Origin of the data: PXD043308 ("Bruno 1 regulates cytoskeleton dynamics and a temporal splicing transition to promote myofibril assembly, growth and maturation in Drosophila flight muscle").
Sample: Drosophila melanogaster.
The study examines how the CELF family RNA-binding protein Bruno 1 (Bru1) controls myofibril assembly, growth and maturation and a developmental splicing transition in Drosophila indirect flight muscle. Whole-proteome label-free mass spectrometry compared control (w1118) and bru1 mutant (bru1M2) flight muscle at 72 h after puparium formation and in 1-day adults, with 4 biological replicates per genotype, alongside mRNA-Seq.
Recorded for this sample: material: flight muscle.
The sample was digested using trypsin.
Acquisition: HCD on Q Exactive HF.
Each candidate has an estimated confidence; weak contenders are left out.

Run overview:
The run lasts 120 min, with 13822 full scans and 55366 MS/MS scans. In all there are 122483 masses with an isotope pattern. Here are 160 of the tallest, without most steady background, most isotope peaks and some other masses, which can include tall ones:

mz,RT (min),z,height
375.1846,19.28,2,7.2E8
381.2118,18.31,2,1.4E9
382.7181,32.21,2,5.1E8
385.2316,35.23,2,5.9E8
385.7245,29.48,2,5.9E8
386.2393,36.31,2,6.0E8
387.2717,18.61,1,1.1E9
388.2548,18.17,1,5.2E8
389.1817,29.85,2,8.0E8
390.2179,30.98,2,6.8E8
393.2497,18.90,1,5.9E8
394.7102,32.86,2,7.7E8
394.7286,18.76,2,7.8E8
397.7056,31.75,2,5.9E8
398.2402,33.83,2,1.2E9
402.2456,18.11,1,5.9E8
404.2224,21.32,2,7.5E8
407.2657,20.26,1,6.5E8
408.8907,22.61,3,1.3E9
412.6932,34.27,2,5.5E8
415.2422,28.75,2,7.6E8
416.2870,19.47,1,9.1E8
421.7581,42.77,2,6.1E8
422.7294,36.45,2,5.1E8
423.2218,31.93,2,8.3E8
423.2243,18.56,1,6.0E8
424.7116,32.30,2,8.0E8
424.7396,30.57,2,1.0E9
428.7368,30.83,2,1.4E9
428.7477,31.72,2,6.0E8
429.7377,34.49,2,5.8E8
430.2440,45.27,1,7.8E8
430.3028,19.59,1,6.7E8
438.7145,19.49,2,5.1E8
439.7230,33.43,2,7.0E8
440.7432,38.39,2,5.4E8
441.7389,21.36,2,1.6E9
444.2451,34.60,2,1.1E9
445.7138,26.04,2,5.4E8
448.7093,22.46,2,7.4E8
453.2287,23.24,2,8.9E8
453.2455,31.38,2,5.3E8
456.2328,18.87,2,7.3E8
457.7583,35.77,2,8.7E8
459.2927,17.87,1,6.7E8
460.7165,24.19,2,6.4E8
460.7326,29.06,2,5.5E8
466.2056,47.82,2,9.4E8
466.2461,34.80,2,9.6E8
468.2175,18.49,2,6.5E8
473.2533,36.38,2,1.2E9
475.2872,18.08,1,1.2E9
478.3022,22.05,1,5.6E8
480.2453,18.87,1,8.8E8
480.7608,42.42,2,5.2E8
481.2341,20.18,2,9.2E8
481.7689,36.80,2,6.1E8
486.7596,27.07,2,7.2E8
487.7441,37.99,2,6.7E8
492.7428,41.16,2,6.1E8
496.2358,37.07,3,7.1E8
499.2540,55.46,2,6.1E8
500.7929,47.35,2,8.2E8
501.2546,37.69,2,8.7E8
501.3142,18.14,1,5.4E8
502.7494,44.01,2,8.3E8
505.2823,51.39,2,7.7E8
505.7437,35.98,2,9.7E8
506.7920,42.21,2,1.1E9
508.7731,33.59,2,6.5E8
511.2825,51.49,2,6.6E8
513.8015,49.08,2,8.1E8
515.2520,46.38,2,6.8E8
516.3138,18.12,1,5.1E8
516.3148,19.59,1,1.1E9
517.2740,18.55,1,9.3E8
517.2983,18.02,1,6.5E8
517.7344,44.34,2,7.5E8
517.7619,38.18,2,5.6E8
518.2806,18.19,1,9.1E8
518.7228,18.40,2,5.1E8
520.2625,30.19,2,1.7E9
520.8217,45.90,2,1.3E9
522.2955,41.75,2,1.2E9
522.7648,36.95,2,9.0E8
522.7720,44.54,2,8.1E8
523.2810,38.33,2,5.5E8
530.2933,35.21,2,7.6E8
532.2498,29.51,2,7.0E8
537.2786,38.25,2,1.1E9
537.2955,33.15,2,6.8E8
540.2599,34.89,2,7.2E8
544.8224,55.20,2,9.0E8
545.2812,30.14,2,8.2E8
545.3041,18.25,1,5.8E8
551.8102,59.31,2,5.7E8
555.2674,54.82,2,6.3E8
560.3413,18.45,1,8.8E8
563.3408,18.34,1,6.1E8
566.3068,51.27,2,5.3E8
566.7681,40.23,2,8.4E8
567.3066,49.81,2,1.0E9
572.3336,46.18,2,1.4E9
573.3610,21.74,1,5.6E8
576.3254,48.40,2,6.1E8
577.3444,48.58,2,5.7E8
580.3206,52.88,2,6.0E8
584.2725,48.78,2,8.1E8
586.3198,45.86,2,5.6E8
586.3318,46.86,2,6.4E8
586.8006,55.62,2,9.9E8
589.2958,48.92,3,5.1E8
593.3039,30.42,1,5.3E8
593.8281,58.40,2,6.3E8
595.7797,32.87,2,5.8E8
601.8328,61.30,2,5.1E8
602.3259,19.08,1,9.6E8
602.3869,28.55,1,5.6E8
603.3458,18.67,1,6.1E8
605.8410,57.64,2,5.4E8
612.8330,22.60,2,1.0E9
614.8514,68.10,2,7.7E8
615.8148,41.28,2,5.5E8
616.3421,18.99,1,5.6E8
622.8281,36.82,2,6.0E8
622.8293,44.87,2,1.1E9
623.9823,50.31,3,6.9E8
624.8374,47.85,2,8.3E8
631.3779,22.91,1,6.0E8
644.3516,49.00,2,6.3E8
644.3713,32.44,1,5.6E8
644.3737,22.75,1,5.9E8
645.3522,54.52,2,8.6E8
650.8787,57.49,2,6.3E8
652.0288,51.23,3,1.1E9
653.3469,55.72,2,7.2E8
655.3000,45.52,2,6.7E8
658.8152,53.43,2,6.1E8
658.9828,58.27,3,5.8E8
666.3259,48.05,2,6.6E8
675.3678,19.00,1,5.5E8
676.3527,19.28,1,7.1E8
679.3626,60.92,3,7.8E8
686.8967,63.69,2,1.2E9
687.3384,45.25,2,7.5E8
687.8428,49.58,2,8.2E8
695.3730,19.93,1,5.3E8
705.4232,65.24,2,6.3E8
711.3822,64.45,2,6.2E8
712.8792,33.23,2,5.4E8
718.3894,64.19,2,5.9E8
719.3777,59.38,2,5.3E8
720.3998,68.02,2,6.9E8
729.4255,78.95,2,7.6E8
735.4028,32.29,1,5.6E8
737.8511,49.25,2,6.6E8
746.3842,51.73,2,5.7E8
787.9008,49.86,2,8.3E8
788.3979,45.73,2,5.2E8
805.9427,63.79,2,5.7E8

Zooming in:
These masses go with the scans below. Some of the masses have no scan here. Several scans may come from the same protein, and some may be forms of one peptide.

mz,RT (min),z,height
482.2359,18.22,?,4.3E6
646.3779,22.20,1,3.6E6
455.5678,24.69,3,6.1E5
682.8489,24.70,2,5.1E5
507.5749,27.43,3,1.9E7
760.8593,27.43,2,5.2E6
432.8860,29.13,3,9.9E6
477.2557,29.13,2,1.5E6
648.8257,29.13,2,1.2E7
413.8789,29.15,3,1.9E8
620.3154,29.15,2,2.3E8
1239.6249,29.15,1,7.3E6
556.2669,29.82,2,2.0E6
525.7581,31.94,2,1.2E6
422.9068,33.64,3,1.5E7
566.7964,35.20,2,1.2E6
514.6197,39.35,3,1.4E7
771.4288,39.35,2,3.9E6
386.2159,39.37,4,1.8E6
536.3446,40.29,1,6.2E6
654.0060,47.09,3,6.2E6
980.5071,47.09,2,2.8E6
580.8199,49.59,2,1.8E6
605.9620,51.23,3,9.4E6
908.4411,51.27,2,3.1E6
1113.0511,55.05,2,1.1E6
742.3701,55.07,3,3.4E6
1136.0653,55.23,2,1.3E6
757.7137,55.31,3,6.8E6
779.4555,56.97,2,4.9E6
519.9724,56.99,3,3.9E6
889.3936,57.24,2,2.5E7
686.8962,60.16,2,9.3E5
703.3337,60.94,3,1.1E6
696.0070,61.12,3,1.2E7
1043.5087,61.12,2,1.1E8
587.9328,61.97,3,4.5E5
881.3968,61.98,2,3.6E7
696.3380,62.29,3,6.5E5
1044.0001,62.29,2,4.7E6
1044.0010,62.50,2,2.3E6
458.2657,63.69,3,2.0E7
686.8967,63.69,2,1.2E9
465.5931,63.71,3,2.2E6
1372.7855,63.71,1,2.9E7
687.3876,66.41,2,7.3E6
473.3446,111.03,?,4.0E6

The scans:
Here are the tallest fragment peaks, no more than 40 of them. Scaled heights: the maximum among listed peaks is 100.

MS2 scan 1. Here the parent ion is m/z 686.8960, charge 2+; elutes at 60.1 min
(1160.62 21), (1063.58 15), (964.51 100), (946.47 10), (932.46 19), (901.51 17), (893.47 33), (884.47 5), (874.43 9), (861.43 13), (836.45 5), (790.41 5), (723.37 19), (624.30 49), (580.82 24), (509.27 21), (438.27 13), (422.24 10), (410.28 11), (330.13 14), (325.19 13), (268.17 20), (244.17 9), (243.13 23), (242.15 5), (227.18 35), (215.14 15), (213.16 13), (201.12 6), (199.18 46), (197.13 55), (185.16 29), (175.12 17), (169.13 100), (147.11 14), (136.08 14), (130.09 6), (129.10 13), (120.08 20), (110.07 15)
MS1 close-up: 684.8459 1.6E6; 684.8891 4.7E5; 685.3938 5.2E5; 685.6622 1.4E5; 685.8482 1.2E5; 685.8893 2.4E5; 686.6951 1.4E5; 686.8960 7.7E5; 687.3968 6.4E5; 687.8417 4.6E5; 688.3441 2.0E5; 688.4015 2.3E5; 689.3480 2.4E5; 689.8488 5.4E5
Peptide call: LVPVAGLVDSFQK (99%)
Matched peaks:
147.11,y1
422.24,y3
509.27,y4
624.30,y5
723.37,y6
836.45,y7
893.47,y8
964.51,y9
1063.58,y10
1160.62,y11
580.82,y11++
213.16,b2
129.10,y1-H2O
130.09,y1-NH3
185.16,a2
169.13,int. VP-CO
197.13,int. VP
242.15,int. AGL
268.17,int. PVA
325.19,int. PVAG
438.27,int. PVAGL
120.08,Imm-F

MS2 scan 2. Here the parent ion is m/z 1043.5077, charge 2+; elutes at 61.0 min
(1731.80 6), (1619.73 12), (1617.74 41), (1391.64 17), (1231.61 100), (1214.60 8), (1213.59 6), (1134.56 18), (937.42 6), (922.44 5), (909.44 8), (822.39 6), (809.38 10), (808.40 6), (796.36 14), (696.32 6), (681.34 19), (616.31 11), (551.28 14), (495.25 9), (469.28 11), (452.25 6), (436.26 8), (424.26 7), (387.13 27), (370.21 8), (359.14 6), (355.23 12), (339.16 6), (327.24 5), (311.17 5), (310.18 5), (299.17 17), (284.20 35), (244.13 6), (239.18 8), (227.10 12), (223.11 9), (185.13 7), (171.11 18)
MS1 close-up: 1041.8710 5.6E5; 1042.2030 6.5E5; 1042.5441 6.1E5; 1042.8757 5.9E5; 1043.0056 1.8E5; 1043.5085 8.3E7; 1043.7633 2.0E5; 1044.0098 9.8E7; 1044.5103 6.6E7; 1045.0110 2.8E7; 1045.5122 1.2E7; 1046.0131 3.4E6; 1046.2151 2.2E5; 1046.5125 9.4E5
Peptide call: AVLANPEC(cam)PPQIDWANYK (99%)
Matched peaks:
310.18,y2
495.25,y4
681.34,y5
796.36,y6
909.44,y7
1134.56,y9
1231.61,y10
616.31,y10++
1391.64,y11
696.32,y11++
1617.74,y13
809.38,y13++
171.11,b2
284.20,b3
355.23,b4
469.28,b5
1213.59,y10-H2O
452.25,b5-NH3
327.24,a4
185.13,int. LA
227.10,int. PE
299.17,int. LAN
387.13,int. PEC(cam)
436.26,int. PPQI
551.28,int. PPQID
1214.60,y10-H2O iso1

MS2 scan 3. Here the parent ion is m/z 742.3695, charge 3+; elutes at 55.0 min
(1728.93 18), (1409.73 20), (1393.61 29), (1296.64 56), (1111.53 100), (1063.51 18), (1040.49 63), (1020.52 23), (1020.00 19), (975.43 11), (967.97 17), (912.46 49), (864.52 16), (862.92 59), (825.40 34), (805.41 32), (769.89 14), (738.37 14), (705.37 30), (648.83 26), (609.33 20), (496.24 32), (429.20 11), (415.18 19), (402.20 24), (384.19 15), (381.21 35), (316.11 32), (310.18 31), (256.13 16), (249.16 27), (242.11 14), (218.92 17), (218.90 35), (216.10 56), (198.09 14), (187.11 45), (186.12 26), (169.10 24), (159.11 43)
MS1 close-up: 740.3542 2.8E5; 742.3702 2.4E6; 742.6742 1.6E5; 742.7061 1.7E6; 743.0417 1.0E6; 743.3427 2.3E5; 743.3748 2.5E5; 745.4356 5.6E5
Peptide call: VSSQVDAEIK(cam)ASQSEIDAYK (90%)
Matched peaks:
310.18,y2
381.21,y3
496.24,y4
609.33,y5
738.37,y6
825.40,y7
1040.49,y9
1111.53,y10
1296.64,y11
648.83,y11++
1409.73,y12
705.37,y12++
769.89,y13++
805.41,y14++
862.92,y15++
912.46,y16++
1020.00,y18++
1063.51,y19++
187.11,b2
402.20,b4
967.97,y17-NH3++
169.10,b2-H2O
256.13,b3-H2O
384.19,b4-H2O
159.11,a2
198.09,int. SQ-H2O
216.10,int. SQ
316.11,int. DAE
415.18,int. VDAE
429.20,int. DAEI

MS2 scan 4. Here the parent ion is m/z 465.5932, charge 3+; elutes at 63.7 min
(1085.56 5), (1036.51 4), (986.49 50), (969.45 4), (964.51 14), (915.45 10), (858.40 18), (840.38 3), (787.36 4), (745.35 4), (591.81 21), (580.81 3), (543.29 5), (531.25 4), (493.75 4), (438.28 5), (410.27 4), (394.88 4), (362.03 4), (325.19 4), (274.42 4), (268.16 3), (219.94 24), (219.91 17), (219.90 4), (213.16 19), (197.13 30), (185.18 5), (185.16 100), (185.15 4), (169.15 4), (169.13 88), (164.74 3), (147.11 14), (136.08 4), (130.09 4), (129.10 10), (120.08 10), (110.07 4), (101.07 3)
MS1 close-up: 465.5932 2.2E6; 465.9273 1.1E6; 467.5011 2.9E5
Relative to scan 1, this peptide measures about 21.98 Da heavier. The peaks in common include that scan's b2 and y1. Shifted by that mass, divided by the ion's charge: scan 1's y6 to 745.35, y8 to 915.45, y9 to 986.49, y10 to 1085.56, y11++ to 591.81.
Peptide call: LVPVAGLVDSFQK with a sodium ion in place of a proton (+21.982 Da) (unlocalised) (90%)
Matched peaks:
147.11,y1
745.35,y6
915.45,y8
986.49,y9
493.75,y9++
1085.56,y10
543.29,y10++
591.81,y11++
394.88,y11+++
213.16,b2
129.10,y1-H2O
130.09,y1-NH3
185.16,a2
169.13,int. VP-CO
197.13,int. VP
268.16,int. PVA
325.19,int. PVAG
101.07,Imm-Q
120.08,Imm-F

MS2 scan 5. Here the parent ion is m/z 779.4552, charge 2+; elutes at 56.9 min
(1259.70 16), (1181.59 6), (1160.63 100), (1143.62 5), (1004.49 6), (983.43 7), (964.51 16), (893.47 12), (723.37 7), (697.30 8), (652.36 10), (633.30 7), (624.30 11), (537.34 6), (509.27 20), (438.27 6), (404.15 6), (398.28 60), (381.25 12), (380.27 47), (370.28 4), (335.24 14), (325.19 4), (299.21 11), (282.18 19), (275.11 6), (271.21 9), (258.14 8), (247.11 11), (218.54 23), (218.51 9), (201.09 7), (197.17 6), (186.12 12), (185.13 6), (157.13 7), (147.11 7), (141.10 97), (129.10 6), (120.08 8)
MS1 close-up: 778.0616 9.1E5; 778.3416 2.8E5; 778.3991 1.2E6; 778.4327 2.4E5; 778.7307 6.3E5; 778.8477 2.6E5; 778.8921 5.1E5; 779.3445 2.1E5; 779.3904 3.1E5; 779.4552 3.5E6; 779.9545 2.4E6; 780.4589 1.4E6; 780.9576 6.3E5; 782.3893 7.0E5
Relative to scan 1, the neutral mass is about 185.12 Da heavier. The peaks in common include scan 1's y1, y4, y5, y6, y8, y9 and y11. Moved by the same mass: that scan's b2 to 398.28 (b3 here).
Peptide call: K(cam)LVPVAGLVDSFQK (65%) or (cam)-KLVPVAGLVDSFQK (20%)
Same sequence; the site is what is uncertain.
Matched peaks (top candidate):
147.11,y1
509.27,y4
624.30,y5
723.37,y6
893.47,y8
964.51,y9
1160.63,y11
1259.70,y12
299.21,b2
398.28,b3
129.10,y1-H2O
258.14,y2-NH3
1143.62,y11-NH3
282.18,b2-NH3
380.27,b3-H2O
381.25,b3-NH3
271.21,a2
370.28,a3
325.19,int. PVAG
438.27,int. PVAGL
537.34,int. PVAGLV
120.08,Imm-F

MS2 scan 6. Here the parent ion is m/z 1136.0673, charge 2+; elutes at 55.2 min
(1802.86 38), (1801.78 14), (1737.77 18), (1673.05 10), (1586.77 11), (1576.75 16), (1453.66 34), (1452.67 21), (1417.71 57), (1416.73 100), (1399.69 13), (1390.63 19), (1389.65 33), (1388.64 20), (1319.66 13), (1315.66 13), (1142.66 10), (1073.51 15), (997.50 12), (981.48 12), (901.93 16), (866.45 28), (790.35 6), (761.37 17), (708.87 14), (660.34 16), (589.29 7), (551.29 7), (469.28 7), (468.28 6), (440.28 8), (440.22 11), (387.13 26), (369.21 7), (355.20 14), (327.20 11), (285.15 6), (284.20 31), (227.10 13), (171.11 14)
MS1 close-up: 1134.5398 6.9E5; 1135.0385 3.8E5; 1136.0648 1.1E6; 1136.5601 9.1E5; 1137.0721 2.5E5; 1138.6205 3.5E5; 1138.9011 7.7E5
Peptide call: AVLANPEC(cam)PPQIDWANYK(cam)K (35%)
Matched peaks:
866.45,y6
981.48,y7
1319.66,y10
660.34,y10++
1416.73,y11
708.87,y11++
1576.75,y12
1802.86,y14
901.93,y14++
171.11,b2
284.20,b3
469.28,b5
1399.69,y11-NH3
1388.64,b13-NH3
227.10,int. PE
387.13,int. PEC(cam)
551.29,int. PPQID

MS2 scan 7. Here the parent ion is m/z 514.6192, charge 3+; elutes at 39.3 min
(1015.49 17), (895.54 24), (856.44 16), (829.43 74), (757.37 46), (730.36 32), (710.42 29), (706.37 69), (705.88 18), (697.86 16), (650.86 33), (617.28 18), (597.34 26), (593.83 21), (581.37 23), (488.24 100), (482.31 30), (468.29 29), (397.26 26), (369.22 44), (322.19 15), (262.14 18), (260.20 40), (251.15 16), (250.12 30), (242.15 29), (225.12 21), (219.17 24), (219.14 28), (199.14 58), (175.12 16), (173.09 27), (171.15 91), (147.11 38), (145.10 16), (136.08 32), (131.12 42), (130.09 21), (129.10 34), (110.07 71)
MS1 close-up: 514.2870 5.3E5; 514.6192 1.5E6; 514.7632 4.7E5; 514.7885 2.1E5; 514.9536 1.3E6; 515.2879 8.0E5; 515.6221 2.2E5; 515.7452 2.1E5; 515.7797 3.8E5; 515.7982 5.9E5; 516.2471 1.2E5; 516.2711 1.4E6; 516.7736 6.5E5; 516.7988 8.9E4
Peptide call: IQNYQK(cam)EIAHLK (90%)
Matched peaks:
147.11,y1
260.20,y2
397.26,y3
468.29,y4
581.37,y5
710.42,y6
895.54,y7
593.83,y9++
650.86,y10++
242.15,b2
129.10,y1-H2O
130.09,y1-NH3
705.88,y11-H2O++
706.37,y11-NH3++
225.12,b2-NH3
322.19,int. IAH
110.07,Imm-H
136.08,Imm-Y

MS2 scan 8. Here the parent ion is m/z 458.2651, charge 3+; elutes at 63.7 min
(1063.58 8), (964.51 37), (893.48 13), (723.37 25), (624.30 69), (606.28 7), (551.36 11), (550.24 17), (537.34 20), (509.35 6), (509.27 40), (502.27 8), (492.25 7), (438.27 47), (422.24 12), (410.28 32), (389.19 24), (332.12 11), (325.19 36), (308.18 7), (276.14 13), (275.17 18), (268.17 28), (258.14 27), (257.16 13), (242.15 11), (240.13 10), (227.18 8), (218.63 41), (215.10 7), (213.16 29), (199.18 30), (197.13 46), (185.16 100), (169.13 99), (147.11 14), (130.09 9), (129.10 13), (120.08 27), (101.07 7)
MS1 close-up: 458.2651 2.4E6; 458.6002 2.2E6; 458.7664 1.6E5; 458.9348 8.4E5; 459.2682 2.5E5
The same neutral mass as scan 1, in a different charge state, but 4 min later. The peaks in common include that scan's y1, y3, y4, y5, y6, y8, y9 and y10.
Peptide call: LVPVAGLVDSFQK (99%)
Matched peaks:
147.11,y1
275.17,y2
422.24,y3
509.27,y4
624.30,y5
723.37,y6
893.48,y8
964.51,y9
1063.58,y10
213.16,b2
537.34,b6
129.10,y1-H2O
130.09,y1-NH3
257.16,y2-H2O
258.14,y2-NH3
492.25,y4-NH3
606.28,y5-H2O
185.16,a2
509.35,a6
169.13,int. VP-CO
197.13,int. VP
215.10,int. VD
242.15,int. AGL
268.17,int. PVA
276.14,int. FQ
325.19,int. PVAG
438.27,int. PVAGL
101.07,Imm-Q
120.08,Imm-F

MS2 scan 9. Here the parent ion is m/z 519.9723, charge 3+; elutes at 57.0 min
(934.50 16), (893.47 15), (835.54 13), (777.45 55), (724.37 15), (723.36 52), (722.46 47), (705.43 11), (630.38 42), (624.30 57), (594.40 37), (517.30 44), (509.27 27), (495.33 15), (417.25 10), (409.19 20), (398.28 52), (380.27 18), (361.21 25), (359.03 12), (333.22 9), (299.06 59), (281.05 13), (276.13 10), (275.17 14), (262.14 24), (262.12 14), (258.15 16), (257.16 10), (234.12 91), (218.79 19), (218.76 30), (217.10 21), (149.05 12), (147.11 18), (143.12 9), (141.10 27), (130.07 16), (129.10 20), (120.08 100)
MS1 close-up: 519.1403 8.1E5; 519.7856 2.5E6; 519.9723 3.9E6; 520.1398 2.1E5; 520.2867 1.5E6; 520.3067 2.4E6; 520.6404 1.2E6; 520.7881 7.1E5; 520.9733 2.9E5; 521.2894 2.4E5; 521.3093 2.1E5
Against scan 1, this peptide measures about 185.12 Da heavier. Recurring here: scan 1's y1, y4, y5 and y8. Moved by the same mass: that scan's b2 to 398.28 (b3 here).
Peptide call: K(cam)LVPVAGLVDSFQK (55%) or (cam)-KLVPVAGLVDSFQK (15%)
Same sequence; the site is what is uncertain.
Matched peaks (top candidate):
147.11,y1
275.17,y2
509.27,y4
624.30,y5
893.47,y8
398.28,b3
495.33,b4
594.40,b5
333.22,b6++
722.46,b7
835.54,b8
129.10,y1-H2O
257.16,y2-H2O
258.15,y2-NH3
141.10,b2-H2O++
380.27,b3-H2O
705.43,b7-NH3
276.13,int. FQ
120.08,Imm-F

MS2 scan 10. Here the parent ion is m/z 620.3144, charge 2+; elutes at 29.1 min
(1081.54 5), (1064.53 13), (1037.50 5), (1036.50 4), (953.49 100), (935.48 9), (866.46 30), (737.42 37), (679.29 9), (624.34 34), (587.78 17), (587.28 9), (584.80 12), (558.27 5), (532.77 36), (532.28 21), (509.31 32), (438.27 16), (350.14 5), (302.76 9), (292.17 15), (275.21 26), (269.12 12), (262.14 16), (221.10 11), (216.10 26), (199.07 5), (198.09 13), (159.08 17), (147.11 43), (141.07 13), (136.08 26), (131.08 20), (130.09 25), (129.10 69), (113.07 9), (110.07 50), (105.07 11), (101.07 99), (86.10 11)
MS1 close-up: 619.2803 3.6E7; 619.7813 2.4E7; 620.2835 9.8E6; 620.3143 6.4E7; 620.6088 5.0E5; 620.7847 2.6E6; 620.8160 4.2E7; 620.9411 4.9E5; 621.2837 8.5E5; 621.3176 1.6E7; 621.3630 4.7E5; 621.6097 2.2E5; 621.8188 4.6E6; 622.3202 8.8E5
Peptide call: ASQSEIDAYKK (99%)
Matched peaks:
147.11,y1
275.21,y2
438.27,y3
509.31,y4
624.34,y5
737.42,y6
866.46,y7
953.49,y8
584.80,y10++
159.08,b2
129.10,y1-H2O
130.09,y1-NH3
935.48,y8-H2O
1064.53,y9-NH3
532.28,y9-H2O++
532.77,y9-NH3++
141.07,b2-H2O
269.12,b3-H2O
131.08,a2
198.09,int. SQ-H2O
216.10,int. SQ
292.17,int. YK
86.10,Imm-L/I
101.07,Imm-Q
136.08,Imm-Y

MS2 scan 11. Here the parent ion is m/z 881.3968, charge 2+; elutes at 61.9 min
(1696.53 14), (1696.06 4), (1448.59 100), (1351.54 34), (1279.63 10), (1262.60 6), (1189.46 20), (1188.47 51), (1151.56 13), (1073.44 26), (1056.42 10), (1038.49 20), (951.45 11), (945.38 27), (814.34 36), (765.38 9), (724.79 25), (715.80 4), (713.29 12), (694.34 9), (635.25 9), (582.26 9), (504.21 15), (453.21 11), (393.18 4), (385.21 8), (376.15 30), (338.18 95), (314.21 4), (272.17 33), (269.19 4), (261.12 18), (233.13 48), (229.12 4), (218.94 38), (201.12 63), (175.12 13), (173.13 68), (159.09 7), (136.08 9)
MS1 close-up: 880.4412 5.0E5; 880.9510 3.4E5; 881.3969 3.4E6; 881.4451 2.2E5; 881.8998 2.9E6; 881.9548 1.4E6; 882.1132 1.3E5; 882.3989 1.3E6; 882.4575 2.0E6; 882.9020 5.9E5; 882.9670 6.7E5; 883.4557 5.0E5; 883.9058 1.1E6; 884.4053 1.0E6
Peptide call: SLLPYDQMTMEDYR (99%)
Matched peaks:
175.12,y1
338.18,y2
453.21,y3
582.26,y4
713.29,y5
814.34,y6
945.38,y7
1073.44,y8
1188.47,y9
1351.54,y10
1448.59,y11
724.79,y11++
201.12,b2
314.21,b3
1056.42,y8-NH3
715.80,y11-H2O++
173.13,a2
233.13,int. PY-CO
261.12,int. PY
376.15,int. PYD
504.21,int. PYDQ
635.25,int. PYDQM
136.08,Imm-Y
Likely also present: LDVGVQLSWASGTSNTK/2 at m/z 881.95, with b2 229.12, b4 385.21, y7 694.34, y8 765.38, y9 951.45, y10 1038.49, y11 1151.56, y12 1279.63

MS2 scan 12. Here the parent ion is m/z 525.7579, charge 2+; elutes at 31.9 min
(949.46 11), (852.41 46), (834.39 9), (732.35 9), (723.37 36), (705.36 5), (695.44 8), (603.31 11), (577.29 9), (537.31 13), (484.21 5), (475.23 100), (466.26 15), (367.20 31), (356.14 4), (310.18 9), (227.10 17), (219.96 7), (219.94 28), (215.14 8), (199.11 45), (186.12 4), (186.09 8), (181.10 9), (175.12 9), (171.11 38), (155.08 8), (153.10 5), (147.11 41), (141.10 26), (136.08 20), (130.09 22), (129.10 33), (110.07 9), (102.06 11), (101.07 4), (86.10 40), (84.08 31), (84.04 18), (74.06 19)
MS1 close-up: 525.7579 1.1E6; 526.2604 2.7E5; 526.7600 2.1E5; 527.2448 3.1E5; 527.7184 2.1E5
Peptide call: TPEEQVGYK (99%)
Matched peaks:
147.11,y1
310.18,y2
367.20,y3
723.37,y6
852.41,y7
949.46,y8
475.23,y8++
199.11,b2
129.10,y1-H2O
130.09,y1-NH3
577.29,y5-NH3
705.36,y6-H2O
834.39,y7-H2O
181.10,b2-H2O
74.06,a1
171.11,a2
227.10,int. PE
356.14,int. PEE
484.21,int. PEEQ
84.04,Imm-E-H2O
84.08,Imm-K-NH3
101.07,Imm-Q
102.06,Imm-E
136.08,Imm-Y

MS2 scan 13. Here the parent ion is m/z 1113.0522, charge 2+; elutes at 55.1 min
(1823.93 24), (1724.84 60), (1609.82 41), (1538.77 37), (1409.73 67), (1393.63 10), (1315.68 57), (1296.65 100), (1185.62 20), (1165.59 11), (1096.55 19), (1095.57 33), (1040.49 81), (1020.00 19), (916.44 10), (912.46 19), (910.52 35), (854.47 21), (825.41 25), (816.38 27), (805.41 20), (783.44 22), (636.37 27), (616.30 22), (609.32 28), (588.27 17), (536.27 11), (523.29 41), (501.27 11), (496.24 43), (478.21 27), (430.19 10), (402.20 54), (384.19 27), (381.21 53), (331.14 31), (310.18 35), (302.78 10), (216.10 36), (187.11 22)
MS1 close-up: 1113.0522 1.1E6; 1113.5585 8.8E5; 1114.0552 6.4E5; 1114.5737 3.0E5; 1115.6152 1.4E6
The same neutral mass as scan 3, at another charge and at about the same time. The peaks in common include that scan's y5, y7, y9, y11, y12, y14++, y16++ and y18++.
Peptide call: VSSQVDAEIK(cam)ASQSEIDAYK (75%)
Matched peaks:
310.18,y2
381.21,y3
496.24,y4
609.32,y5
825.41,y7
1040.49,y9
1296.65,y11
1409.73,y12
1538.77,y13
1609.82,y14
805.41,y14++
1724.84,y15
1823.93,y16
912.46,y16++
1020.00,y18++
187.11,b2
402.20,b4
501.27,b5
616.30,b6
816.38,b8
1185.62,b11
384.19,b4-H2O
1096.55,b10-H2O
216.10,int. SQ
430.19,int. SQVD

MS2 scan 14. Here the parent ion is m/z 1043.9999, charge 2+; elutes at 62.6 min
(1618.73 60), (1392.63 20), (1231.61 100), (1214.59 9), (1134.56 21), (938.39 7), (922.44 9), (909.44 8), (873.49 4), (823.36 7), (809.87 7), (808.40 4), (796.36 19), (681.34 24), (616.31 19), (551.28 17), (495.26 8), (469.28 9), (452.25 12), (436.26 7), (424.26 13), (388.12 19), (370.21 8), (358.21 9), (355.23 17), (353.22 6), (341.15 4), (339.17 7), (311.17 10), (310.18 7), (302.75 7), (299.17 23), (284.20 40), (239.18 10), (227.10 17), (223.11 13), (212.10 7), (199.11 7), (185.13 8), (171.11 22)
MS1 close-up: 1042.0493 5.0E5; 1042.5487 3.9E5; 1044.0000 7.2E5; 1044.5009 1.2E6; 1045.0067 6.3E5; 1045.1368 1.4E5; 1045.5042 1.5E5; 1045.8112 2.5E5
Peptide call: unidentified

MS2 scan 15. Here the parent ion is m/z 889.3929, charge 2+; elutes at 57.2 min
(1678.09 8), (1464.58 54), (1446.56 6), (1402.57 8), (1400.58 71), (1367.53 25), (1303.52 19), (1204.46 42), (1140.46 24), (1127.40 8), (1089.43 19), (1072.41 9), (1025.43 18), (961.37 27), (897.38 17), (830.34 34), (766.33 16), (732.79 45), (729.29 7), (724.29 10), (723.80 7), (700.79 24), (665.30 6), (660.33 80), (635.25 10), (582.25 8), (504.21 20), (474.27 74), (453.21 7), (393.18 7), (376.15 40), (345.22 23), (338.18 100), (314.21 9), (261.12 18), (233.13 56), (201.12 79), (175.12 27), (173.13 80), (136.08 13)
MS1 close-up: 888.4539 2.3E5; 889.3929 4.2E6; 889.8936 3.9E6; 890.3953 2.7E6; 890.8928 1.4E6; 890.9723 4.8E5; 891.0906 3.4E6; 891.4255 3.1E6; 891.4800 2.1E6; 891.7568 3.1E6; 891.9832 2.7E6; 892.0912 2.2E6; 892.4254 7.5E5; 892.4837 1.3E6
Compared with scan 11, the neutral mass is about 15.99 Da heavier. The peaks in common include that scan's b2, b3, y1, y2, y3 and y4. Moved by the same mass: scan 11's y5 to 729.29, y6 to 830.34, y7 to 961.37, y8 to 1089.43, y9 to 1204.46.
Peptide call: SLLPYDQMTM(ox)EDYR (99%)
Matched peaks:
175.12,y1
338.18,y2
453.21,y3
582.25,y4
729.29,y5
830.34,y6
961.37,y7
1089.43,y8
1204.46,y9
1367.53,y10
1464.58,y11
732.79,y11++
201.12,b2
314.21,b3
766.33,y6-CH4SO
897.38,y7-CH4SO
1025.43,y8-CH4SO
1072.41,y8-NH3
1140.46,y9-CH4SO
1303.52,y10-CH4SO
1400.58,y11-CH4SO
1446.56,y11-H2O
700.79,y11-CH4SO++
724.29,y11-NH3++
173.13,a2
233.13,int. PY-CO
261.12,int. PY
376.15,int. PYD
504.21,int. PYDQ
635.25,int. PYDQM
136.08,Imm-Y

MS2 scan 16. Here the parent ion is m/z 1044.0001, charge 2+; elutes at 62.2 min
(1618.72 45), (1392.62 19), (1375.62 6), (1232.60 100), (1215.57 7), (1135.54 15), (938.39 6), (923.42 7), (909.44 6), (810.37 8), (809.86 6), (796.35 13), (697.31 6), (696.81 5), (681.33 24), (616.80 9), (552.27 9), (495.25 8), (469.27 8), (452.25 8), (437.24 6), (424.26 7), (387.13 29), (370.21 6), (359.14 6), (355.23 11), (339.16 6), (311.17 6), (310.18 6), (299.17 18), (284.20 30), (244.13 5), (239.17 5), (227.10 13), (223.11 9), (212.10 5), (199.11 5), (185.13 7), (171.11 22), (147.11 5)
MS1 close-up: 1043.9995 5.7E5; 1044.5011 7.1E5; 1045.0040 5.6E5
Against scan 2, the neutral mass is about 0.98 Da heavier. Recurring here: that scan's b3, b4, b5, y2, y4, y5, y6 and y7. Shifted by that mass, divided by the ion's charge: that scan's y9 to 1135.54, y10 to 1232.60, y10++ to 616.80, y11 to 1392.62, y11++ to 696.81.
Peptide call: AVLANPEC(cam)PPQ(deam)IDWANYK (95%)
Matched peaks:
147.11,y1
310.18,y2
495.25,y4
681.33,y5
796.35,y6
909.44,y7
1135.54,y9
1232.60,y10
616.80,y10++
1392.62,y11
696.81,y11++
1618.72,y13
809.86,y13++
171.11,b2
284.20,b3
355.23,b4
469.27,b5
1215.57,y10-NH3
1375.62,y11-NH3
452.25,b5-NH3
185.13,int. LA
199.11,int. PE-CO
212.10,int. NP
227.10,int. PE
299.17,int. LAN
387.13,int. PEC(cam)
437.24,int. PPQ(deam)I
552.27,int. PPQ(deam)ID
697.31,y11++ iso1
810.37,y13++ iso1

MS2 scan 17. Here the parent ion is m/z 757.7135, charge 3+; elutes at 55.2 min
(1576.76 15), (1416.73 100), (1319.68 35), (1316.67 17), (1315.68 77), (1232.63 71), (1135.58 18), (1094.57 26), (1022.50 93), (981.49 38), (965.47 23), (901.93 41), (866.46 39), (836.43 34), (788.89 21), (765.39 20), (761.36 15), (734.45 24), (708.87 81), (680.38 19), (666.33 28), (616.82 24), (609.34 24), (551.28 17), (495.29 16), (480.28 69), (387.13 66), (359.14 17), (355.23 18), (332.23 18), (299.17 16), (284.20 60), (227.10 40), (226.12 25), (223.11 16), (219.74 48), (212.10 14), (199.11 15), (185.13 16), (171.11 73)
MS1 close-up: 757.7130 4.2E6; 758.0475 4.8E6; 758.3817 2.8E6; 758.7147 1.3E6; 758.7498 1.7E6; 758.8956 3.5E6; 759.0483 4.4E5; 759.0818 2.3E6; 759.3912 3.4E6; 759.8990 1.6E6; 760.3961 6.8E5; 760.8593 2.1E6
Relative to scan 2, the neutral mass is about 185.12 Da heavier. Recurring here: scan 2's b2, b3 and b4. Shifted by that mass: scan 2's y2 to 495.29 (y3 here), y4 to 680.38 (y5 here), y5 to 866.46 (y6 here), y6 to 981.49 (y7 here), y7 to 1094.57 (y8 here).
Peptide call: AVLANPEC(cam)PPQIDWANYK(cam)K (65%) or AVLANPEC(cam)PPQIDWANYKK(cam) (5%)
Same sequence; the site is what is uncertain.
Matched peaks (top candidate):
332.23,y2
495.29,y3
609.34,y4
680.38,y5
866.46,y6
981.49,y7
1094.57,y8
1319.68,y10
1416.73,y11
708.87,y11++
1576.76,y12
788.89,y12++
901.93,y14++
171.11,b2
284.20,b3
355.23,b4
185.13,int. LA
199.11,int. PE-CO
212.10,int. NP
226.12,int. PQ
227.10,int. PE
299.17,int. LAN
387.13,int. PEC(cam)

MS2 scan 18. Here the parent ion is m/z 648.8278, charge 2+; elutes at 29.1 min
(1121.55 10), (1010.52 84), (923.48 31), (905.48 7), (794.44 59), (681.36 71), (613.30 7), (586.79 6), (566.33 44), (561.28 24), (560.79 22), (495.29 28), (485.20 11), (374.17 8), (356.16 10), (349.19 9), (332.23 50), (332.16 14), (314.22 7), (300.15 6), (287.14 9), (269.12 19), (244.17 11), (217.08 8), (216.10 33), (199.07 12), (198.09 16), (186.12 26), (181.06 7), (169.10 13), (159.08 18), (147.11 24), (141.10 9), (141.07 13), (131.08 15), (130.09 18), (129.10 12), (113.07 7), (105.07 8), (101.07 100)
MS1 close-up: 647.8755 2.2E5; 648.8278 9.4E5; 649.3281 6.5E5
Relative to scan 10, the neutral mass is about 57.03 Da heavier. Recurring here: scan 10's b2 and y1. Moved by the same mass: scan 10's y2 to 332.23, y3 to 495.29, y4 to 566.33, y5 to 681.36, y6 to 794.44.
Peptide call: ASQSEIDAYK(cam)K (90%)
Matched peaks:
147.11,y1
332.23,y2
495.29,y3
566.33,y4
681.36,y5
794.44,y6
923.48,y7
1010.52,y8
613.30,y10++
159.08,b2
287.14,b3
374.17,b4
129.10,y1-H2O
130.09,y1-NH3
314.22,y2-H2O
905.48,y7-H2O
1121.55,y9-NH3
560.79,y9-H2O++
561.28,y9-NH3++
141.07,b2-H2O
269.12,b3-H2O
356.16,b4-H2O
485.20,b5-H2O
131.08,a2
198.09,int. SQ-H2O
199.07,int. SE-H2O
216.10,int. SQ
217.08,int. SE
300.15,int. IDA
349.19,int. YK(cam)
101.07,Imm-Q

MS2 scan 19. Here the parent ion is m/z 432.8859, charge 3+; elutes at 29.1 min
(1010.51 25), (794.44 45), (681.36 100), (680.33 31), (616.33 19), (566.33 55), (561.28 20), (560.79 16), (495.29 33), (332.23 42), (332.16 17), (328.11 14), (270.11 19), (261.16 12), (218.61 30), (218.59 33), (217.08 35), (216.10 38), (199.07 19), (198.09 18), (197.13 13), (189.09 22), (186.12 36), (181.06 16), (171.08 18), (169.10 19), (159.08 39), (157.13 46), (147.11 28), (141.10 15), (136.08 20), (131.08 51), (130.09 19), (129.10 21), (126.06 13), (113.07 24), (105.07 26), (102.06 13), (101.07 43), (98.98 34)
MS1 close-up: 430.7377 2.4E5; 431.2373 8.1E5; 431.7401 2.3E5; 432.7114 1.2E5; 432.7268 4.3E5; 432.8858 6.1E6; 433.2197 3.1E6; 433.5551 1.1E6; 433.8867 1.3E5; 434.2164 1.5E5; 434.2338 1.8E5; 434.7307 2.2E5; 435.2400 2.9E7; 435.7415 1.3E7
Same neutral mass as scan 18, in a different charge state and at about the same time. The peaks in common include scan 18's b2, y1, y2, y3, y4, y5, y6 and y8.
Peptide call: ASQSEIDAYK(cam)K (90%)
Matched peaks:
147.11,y1
332.23,y2
495.29,y3
566.33,y4
681.36,y5
794.44,y6
1010.51,y8
159.08,b2
129.10,y1-H2O
130.09,y1-NH3
560.79,y9-H2O++
561.28,y9-NH3++
270.11,b3-NH3
131.08,a2
189.09,int. SE-CO
198.09,int. SQ-H2O
199.07,int. SE-H2O
216.10,int. SQ
217.08,int. SE
101.07,Imm-Q
102.06,Imm-E
136.08,Imm-Y

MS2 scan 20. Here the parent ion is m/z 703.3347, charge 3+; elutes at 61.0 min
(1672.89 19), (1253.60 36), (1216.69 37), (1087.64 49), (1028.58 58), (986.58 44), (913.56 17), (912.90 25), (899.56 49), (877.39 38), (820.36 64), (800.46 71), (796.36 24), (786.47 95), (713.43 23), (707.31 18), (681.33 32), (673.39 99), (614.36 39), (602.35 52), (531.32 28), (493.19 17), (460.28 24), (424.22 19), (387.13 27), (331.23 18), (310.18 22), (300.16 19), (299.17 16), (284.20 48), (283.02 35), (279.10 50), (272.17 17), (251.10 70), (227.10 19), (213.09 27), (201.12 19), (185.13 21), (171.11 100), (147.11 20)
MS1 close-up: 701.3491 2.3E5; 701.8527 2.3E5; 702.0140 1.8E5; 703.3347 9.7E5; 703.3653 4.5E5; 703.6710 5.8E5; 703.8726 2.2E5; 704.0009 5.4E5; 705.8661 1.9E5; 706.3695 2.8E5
Peptide call: not identified

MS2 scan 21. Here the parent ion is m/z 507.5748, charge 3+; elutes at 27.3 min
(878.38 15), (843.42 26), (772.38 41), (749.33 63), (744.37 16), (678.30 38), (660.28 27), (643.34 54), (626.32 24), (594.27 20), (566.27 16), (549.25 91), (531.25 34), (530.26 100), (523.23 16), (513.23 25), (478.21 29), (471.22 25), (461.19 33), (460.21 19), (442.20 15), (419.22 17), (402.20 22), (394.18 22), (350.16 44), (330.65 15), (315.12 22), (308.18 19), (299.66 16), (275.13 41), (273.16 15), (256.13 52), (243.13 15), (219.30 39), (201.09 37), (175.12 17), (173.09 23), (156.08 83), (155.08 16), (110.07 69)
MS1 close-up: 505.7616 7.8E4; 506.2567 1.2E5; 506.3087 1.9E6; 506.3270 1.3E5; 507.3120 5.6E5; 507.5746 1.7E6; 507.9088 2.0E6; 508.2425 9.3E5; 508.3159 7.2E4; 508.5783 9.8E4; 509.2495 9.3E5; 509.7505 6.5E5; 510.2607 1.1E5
Peptide call: (cam)-SKEQLEAEAQGHH (40%) or SK(cam)EQLEAEAQGHH (35%)
Same sequence; the site is what is uncertain.
Matched peaks (top candidate):
156.08,y1
350.16,y3
478.21,y4
549.25,y5
275.13,y5++
678.30,y6
749.33,y7
878.38,y8
273.16,b2
402.20,b3
530.26,b4
643.34,b5
772.38,b6
843.42,b7
460.21,y4-H2O
461.19,y4-NH3
660.28,y6-H2O
330.65,y6-H2O++
256.13,b2-NH3
513.23,b4-NH3
626.32,b5-NH3
173.09,int. EA-CO
201.09,int. EA
243.13,int. LE
394.18,int. AQGH
110.07,Imm-H

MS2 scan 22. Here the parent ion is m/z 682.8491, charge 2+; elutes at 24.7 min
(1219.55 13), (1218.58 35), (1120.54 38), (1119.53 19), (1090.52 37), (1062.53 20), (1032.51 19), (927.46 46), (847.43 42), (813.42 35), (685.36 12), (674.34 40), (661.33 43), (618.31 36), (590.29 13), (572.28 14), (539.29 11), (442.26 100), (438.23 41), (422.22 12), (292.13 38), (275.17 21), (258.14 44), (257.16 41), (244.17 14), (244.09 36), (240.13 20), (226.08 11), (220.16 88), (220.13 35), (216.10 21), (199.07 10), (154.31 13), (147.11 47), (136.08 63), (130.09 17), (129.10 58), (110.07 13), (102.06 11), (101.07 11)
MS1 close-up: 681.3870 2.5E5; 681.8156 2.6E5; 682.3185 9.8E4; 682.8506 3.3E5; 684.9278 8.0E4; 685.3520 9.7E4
Peptide call: ASEQRIQNYQK (99%)
Matched peaks:
147.11,y1
275.17,y2
438.23,y3
539.29,y8++
572.28,b5
685.36,b6
813.42,b7
927.46,b8
1090.52,b9
1218.58,b10
129.10,y1-H2O
130.09,y1-NH3
257.16,y2-H2O
258.14,y2-NH3
1062.53,a9
674.34,precursor-NH3++
101.07,Imm-Q
102.06,Imm-E
136.08,Imm-Y

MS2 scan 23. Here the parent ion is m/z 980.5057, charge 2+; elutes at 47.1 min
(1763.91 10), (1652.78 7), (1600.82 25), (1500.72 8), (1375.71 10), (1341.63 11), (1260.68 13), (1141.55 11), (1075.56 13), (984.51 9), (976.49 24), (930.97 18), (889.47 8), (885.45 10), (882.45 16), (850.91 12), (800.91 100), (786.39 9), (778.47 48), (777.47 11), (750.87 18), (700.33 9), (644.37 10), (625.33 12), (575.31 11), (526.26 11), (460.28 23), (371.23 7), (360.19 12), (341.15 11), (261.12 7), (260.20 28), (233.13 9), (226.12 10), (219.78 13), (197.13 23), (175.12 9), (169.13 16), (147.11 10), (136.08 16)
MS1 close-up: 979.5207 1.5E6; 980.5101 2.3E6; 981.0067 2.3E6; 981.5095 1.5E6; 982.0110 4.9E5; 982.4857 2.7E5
Peptide call: VPYPQDK(cam)VSSQVDAEIK (90%)
Matched peaks:
147.11,y1
260.20,y2
460.28,y4
575.31,y5
889.47,y8
976.49,y9
1075.56,y10
1260.68,y11
1375.71,y12
1600.82,y14
800.91,y14++
882.45,y15++
930.97,y16++
197.13,b2
360.19,b3
700.33,b6
885.45,b7
984.51,b8
1500.72,b13
750.87,b13++
786.39,b14++
850.91,b15++
371.23,y3-H2O
1141.55,b10-NH3
169.13,a2
226.12,int. PQ
233.13,int. PY-CO
261.12,int. PY
341.15,int. PQD
526.26,int. PQDK(cam)
625.33,int. PQDK(cam)V
136.08,Imm-Y

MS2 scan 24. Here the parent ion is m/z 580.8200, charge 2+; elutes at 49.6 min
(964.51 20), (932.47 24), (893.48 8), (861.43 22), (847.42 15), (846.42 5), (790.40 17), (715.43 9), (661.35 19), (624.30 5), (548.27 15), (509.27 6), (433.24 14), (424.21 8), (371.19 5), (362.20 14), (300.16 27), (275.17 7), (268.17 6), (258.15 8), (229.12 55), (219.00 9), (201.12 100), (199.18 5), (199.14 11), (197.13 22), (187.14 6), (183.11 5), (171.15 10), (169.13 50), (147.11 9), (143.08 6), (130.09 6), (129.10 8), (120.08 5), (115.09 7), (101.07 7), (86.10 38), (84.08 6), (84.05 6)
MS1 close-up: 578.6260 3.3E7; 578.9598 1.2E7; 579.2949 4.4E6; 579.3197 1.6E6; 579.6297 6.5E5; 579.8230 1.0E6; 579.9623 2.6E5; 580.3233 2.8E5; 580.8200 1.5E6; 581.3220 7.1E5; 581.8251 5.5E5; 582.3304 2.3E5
Compared with scan 8, the neutral mass is about 212.15 Da lighter. Recurring here: scan 8's y1, y2, y4, y5, y8 and y9.
Peptide call: PVAGLVDSFQK (99%)
Matched peaks:
147.11,y1
275.17,y2
509.27,y4
624.30,y5
893.48,y8
964.51,y9
197.13,b2
268.17,b3
129.10,y1-H2O
130.09,y1-NH3
258.15,y2-NH3
169.13,a2
84.05,Imm-Q-NH3
84.08,Imm-K-NH3
86.10,Imm-L/I
101.07,Imm-Q
120.08,Imm-F

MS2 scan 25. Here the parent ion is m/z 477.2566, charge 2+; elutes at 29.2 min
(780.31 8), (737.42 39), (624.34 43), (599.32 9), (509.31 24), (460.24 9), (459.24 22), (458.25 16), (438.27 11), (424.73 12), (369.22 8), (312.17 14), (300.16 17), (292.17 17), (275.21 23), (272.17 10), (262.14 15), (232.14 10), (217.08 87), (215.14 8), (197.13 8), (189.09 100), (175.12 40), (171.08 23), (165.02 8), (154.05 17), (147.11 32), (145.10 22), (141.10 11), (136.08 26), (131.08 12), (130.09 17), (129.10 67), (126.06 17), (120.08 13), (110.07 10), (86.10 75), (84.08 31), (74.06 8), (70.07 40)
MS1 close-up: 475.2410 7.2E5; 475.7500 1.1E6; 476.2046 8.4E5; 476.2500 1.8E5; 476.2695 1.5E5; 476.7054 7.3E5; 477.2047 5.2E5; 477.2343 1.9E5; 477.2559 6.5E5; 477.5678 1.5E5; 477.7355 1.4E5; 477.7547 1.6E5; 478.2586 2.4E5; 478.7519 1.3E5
Compared with scan 10, the neutral mass is about 286.12 Da lighter. The two peak together, so the shorter may have broken off the longer in the ion source. Recurring here: scan 10's y1, y2, y3, y4, y5 and y6.
Peptide call: SEIDAYKK (90%)
Matched peaks:
147.11,y1
275.21,y2
438.27,y3
509.31,y4
624.34,y5
737.42,y6
369.22,y6++
217.08,b2
129.10,y1-H2O
130.09,y1-NH3
424.73,y7-H2O++
189.09,a2
292.17,int. YK
300.16,int. IDA
84.08,Imm-K-NH3
86.10,Imm-L/I
136.08,Imm-Y

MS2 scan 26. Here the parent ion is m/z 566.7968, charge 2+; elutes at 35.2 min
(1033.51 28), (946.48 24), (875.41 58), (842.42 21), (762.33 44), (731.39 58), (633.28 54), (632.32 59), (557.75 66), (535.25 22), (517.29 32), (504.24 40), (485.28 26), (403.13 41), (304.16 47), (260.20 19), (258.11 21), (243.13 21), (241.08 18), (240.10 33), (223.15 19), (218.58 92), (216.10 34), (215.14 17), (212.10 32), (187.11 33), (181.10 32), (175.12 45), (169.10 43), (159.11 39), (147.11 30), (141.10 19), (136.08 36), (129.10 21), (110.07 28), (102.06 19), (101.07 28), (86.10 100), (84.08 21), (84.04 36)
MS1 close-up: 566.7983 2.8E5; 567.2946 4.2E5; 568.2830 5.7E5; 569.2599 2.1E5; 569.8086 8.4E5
Peptide call: VSSQVDAE(cam)IK (70%)
Matched peaks:
147.11,y1
260.20,y2
517.29,y4
632.32,y5
731.39,y6
946.48,y8
1033.51,y9
187.11,b2
129.10,y1-H2O
842.42,y7-NH3
169.10,b2-H2O
159.11,a2
84.04,Imm-Q-NH3
84.08,Imm-K-NH3
86.10,Imm-L/I
101.07,Imm-Q

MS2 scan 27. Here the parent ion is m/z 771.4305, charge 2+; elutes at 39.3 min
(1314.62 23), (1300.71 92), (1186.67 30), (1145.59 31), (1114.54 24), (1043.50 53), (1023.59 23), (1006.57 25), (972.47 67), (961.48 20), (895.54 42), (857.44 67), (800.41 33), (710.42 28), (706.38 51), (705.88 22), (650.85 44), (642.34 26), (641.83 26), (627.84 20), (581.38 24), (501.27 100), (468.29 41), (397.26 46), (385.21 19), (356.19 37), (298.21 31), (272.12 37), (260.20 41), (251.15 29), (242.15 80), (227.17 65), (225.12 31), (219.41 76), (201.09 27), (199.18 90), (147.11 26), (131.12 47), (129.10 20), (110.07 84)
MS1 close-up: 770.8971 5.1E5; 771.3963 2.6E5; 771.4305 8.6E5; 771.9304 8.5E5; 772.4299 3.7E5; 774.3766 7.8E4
The same neutral mass as scan 7, at another charge and at about the same time. Recurring here: that scan's y1, y2, y3, y4, y5, y6, y7 and y10++.
Peptide call: IQNYQK(cam)EIAHLK (75%)
Matched peaks:
147.11,y1
260.20,y2
397.26,y3
468.29,y4
581.38,y5
710.42,y6
895.54,y7
1023.59,y8
1186.67,y9
1300.71,y10
650.85,y10++
242.15,b2
356.19,b3
961.48,b7
1145.59,b9
641.83,b10++
129.10,y1-H2O
1006.57,y8-NH3
642.34,y10-NH3++
705.88,y11-H2O++
706.38,y11-NH3++
225.12,b2-NH3
251.15,int. HL
110.07,Imm-H

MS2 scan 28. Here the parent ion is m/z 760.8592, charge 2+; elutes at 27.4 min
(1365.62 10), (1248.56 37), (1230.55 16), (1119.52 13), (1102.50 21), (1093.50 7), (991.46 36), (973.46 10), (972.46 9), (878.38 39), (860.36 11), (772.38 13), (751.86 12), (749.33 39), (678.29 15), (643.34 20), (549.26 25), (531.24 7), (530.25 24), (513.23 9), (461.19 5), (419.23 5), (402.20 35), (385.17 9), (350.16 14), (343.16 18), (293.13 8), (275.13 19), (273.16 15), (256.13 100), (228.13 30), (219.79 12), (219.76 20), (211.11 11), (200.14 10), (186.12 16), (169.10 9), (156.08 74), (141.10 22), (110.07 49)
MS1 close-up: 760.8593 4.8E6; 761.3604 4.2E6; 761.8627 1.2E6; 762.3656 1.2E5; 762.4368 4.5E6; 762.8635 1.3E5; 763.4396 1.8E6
Peptide call: (cam)-SKEQLEAEAQGHH (50%) or SK(cam)EQLEAEAQGHH (25%)
Same sequence; the site is what is uncertain.
Matched peaks (top candidate):
156.08,y1
293.13,y2
350.16,y3
549.26,y5
678.29,y6
749.33,y7
878.38,y8
991.46,y9
1119.52,y10
1248.56,y11
273.16,b2
402.20,b3
530.25,b4
643.34,b5
772.38,b6
972.46,b8
1365.62,b12
275.13,y2-H2O
461.19,y4-NH3
860.36,y8-H2O
973.46,y9-H2O
1102.50,y10-NH3
1230.55,y11-H2O
256.13,b2-NH3
385.17,b3-NH3
513.23,b4-NH3
751.86,precursor-H2O++
110.07,Imm-H

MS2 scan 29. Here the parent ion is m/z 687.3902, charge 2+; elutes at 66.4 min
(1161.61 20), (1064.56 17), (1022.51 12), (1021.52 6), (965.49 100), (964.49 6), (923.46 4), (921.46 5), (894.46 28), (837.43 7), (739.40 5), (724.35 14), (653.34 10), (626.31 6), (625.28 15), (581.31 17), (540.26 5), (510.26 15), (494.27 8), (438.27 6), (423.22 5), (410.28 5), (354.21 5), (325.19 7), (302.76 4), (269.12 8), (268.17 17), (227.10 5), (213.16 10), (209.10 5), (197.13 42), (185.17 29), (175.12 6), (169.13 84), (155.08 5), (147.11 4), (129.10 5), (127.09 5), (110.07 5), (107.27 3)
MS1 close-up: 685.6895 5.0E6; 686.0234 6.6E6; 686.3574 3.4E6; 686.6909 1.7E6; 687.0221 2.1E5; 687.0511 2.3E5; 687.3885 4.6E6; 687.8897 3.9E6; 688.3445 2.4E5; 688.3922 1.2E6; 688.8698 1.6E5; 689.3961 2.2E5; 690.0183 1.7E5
Compared with scan 1, this peptide measures about 0.99 Da heavier. The peaks in common include scan 1's b2 and y1. Moved by the same mass: that scan's y3 to 423.22, y4 to 510.26, y5 to 625.28, y6 to 724.35, y7 to 837.43.
Peptide call: LVPVAGLVDSFQ(deam)K (98%)
Matched peaks:
147.11,y1
423.22,y3
510.26,y4
625.28,y5
724.35,y6
837.43,y7
894.46,y8
965.49,y9
1064.56,y10
1161.61,y11
581.31,y11++
213.16,b2
129.10,y1-H2O
185.17,a2
169.13,int. VP-CO
197.13,int. VP
268.17,int. PVA
325.19,int. PVAG
438.27,int. PVAGL

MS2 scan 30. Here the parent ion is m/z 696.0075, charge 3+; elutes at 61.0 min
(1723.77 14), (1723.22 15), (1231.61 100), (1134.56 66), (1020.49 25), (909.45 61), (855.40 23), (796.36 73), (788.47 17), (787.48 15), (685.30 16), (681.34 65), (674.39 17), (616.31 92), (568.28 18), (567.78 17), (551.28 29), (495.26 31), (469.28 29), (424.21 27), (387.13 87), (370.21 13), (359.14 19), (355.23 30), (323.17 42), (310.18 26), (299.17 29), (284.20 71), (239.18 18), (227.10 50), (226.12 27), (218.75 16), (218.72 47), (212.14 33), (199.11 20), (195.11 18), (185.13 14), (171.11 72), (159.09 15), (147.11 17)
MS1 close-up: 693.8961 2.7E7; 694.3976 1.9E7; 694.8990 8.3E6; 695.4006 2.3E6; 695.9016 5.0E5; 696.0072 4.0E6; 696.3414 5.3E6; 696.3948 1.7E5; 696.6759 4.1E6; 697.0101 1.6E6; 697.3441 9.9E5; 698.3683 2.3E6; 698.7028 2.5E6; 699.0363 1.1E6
Same neutral mass as scan 2, at another charge and at about the same time. Recurring here: scan 2's y2, y4, y5, y6, y7, y9, y10 and y10++.
Peptide call: AVLANPEC(cam)PPQIDWANYK (99%)
Matched peaks:
147.11,y1
310.18,y2
495.26,y4
681.34,y5
796.36,y6
909.45,y7
1134.56,y9
567.78,y9++
1231.61,y10
616.31,y10++
171.11,b2
284.20,b3
355.23,b4
469.28,b5
855.40,b8
1020.49,y8-NH3
185.13,int. LA
195.11,int. PP
199.11,int. PE-CO
226.12,int. PQ
227.10,int. PE
299.17,int. LAN
323.17,int. PPQ
387.13,int. PEC(cam)
551.28,int. PPQID
159.09,Imm-W
568.28,y9++ iso1

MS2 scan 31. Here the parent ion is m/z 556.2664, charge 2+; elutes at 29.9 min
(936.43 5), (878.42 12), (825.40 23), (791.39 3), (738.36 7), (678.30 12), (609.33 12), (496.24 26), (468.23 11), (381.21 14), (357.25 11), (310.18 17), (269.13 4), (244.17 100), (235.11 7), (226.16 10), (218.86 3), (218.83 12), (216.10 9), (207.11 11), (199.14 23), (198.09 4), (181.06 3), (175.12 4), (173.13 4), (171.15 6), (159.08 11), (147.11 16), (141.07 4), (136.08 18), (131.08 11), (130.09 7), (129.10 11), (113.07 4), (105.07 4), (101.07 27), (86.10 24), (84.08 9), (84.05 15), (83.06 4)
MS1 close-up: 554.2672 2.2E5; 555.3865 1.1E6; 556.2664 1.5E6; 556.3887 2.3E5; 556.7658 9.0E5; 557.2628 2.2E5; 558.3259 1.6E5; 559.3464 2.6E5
Against scan 10, the neutral mass is about 128.10 Da lighter. The peaks in common include scan 10's b2 and y1. Shifted by that mass: that scan's y3 to 310.18 (y2 here), y4 to 381.21 (y3 here), y5 to 496.24 (y4 here), y6 to 609.33 (y5 here), y7 to 738.36 (y6 here).
Peptide call: ASQSEIDAYK (99%)
Matched peaks:
147.11,y1
310.18,y2
381.21,y3
496.24,y4
609.33,y5
738.36,y6
825.40,y7
159.08,b2
129.10,y1-H2O
130.09,y1-NH3
936.43,y8-NH3
468.23,y8-H2O++
141.07,b2-H2O
269.13,b3-H2O
131.08,a2
198.09,int. SQ-H2O
207.11,int. AY-CO
216.10,int. SQ
235.11,int. AY
84.05,Imm-E-H2O
84.08,Imm-K-NH3
86.10,Imm-L/I
101.07,Imm-Q
136.08,Imm-Y

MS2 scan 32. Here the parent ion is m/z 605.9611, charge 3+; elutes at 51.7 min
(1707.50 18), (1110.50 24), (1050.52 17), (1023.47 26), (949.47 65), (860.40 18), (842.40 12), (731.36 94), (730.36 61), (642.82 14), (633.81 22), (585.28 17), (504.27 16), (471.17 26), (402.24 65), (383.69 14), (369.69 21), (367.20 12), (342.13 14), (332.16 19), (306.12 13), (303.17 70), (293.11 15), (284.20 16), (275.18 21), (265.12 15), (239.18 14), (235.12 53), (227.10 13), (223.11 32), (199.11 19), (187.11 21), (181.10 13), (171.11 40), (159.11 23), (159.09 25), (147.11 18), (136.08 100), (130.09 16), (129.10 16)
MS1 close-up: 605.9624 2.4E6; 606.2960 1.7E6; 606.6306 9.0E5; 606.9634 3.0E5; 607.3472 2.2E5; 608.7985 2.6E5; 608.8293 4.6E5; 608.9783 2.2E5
Relative to scan 12, the neutral mass is about 765.36 Da heavier. The peaks in common include scan 12's y1, y3 and y8.
Peptide call: PTFWPHTPEEQVGYK (90%)
Matched peaks:
147.11,y1
367.20,y3
949.47,y8
1050.52,y9
642.82,y11++
199.11,b2
383.69,b6++
129.10,y1-H2O
130.09,y1-NH3
585.28,y10-H2O++
633.81,y11-H2O++
181.10,b2-H2O
171.11,a2
136.08,Imm-Y
159.09,Imm-W

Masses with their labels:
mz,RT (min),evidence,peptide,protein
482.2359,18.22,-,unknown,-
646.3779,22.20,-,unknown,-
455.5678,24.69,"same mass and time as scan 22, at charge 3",ASEQRIQNYQK,ATPsynD
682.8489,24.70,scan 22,ASEQRIQNYQK,ATPsynD
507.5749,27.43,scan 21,(cam)-SKEQLEAEAQGHH (only a guess),"ATPsynD, if the peptide is right"
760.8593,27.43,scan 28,(cam)-SKEQLEAEAQGHH (only a guess),"ATPsynD, if the peptide is right"
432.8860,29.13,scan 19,ASQSEIDAYK(cam)K,ATPsynD
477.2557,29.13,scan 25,SEIDAYKK,ATPsynD
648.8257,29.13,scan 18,ASQSEIDAYK(cam)K,ATPsynD
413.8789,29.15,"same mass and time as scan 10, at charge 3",ASQSEIDAYKK,ATPsynD
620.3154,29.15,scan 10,ASQSEIDAYKK,ATPsynD
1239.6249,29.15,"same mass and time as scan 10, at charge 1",ASQSEIDAYKK,ATPsynD
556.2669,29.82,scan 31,ASQSEIDAYK,ATPsynD
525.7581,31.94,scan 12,TPEEQVGYK,ATPsynD
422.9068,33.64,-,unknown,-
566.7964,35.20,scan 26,VSSQVDAE(cam)IK (uncertain),"ATPsynD, if the peptide is right"
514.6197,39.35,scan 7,IQNYQK(cam)EIAHLK,ATPsynD
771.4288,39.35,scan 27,IQNYQK(cam)EIAHLK (uncertain),"ATPsynD, if the peptide is right"
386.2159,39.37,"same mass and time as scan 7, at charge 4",IQNYQK(cam)EIAHLK,ATPsynD
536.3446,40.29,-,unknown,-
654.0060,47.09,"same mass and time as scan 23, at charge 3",VPYPQDK(cam)VSSQVDAEIK,ATPsynD
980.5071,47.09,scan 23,VPYPQDK(cam)VSSQVDAEIK,ATPsynD
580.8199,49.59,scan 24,PVAGLVDSFQK,ATPsynD
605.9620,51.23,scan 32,PTFWPHTPEEQVGYK,ATPsynD
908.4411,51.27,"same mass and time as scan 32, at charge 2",PTFWPHTPEEQVGYK,ATPsynD
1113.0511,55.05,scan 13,VSSQVDAEIK(cam)ASQSEIDAYK (uncertain),"ATPsynD, if the peptide is right"
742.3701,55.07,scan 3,VSSQVDAEIK(cam)ASQSEIDAYK,ATPsynD
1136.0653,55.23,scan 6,AVLANPEC(cam)PPQIDWANYK(cam)K (only a guess),"ATPsynD, if the peptide is right"
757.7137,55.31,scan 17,AVLANPEC(cam)PPQIDWANYK(cam)K (uncertain),"ATPsynD, if the peptide is right"
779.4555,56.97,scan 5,K(cam)LVPVAGLVDSFQK (site uncertain),ATPsynD
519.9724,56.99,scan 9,K(cam)LVPVAGLVDSFQK (uncertain),"ATPsynD, if the peptide is right"
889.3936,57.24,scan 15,SLLPYDQMTM(ox)EDYR,ATPsynD
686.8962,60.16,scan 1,LVPVAGLVDSFQK,ATPsynD
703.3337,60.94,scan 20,unknown,-
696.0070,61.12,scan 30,AVLANPEC(cam)PPQIDWANYK,ATPsynD
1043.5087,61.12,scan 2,AVLANPEC(cam)PPQIDWANYK,ATPsynD
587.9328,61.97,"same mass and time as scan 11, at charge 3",SLLPYDQMTMEDYR,ATPsynD
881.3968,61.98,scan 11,SLLPYDQMTMEDYR,ATPsynD
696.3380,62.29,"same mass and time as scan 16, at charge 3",AVLANPEC(cam)PPQ(deam)IDWANYK,ATPsynD
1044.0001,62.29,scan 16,AVLANPEC(cam)PPQ(deam)IDWANYK,ATPsynD
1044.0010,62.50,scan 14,unknown,-
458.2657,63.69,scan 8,LVPVAGLVDSFQK,ATPsynD
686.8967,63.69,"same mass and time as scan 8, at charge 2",LVPVAGLVDSFQK,ATPsynD
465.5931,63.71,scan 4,"LVPVAGLVDSFQK, carrying a sodium ion in place of a proton (+21.982 Da) at an undetermined site",ATPsynD
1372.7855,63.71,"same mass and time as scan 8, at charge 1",LVPVAGLVDSFQK,ATPsynD
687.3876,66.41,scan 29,LVPVAGLVDSFQ(deam)K,ATPsynD
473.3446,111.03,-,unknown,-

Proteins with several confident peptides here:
- Scans 1, 2, 3, 4, 5, 7, 8, 10, 11, 12, 15, 16, 18, 19, 22, 23, 24, 25, 29, 30, 31 and 32: 14 peptides of ATP synthase subunit d, mitochondrial (ATPsynD, Q24251). These scans cover residues 41-72, 79-137 and 151-165 of its 178 residues. Scans 6, 9, 13, 17, 21, 26, 27 and 28 may belong here too.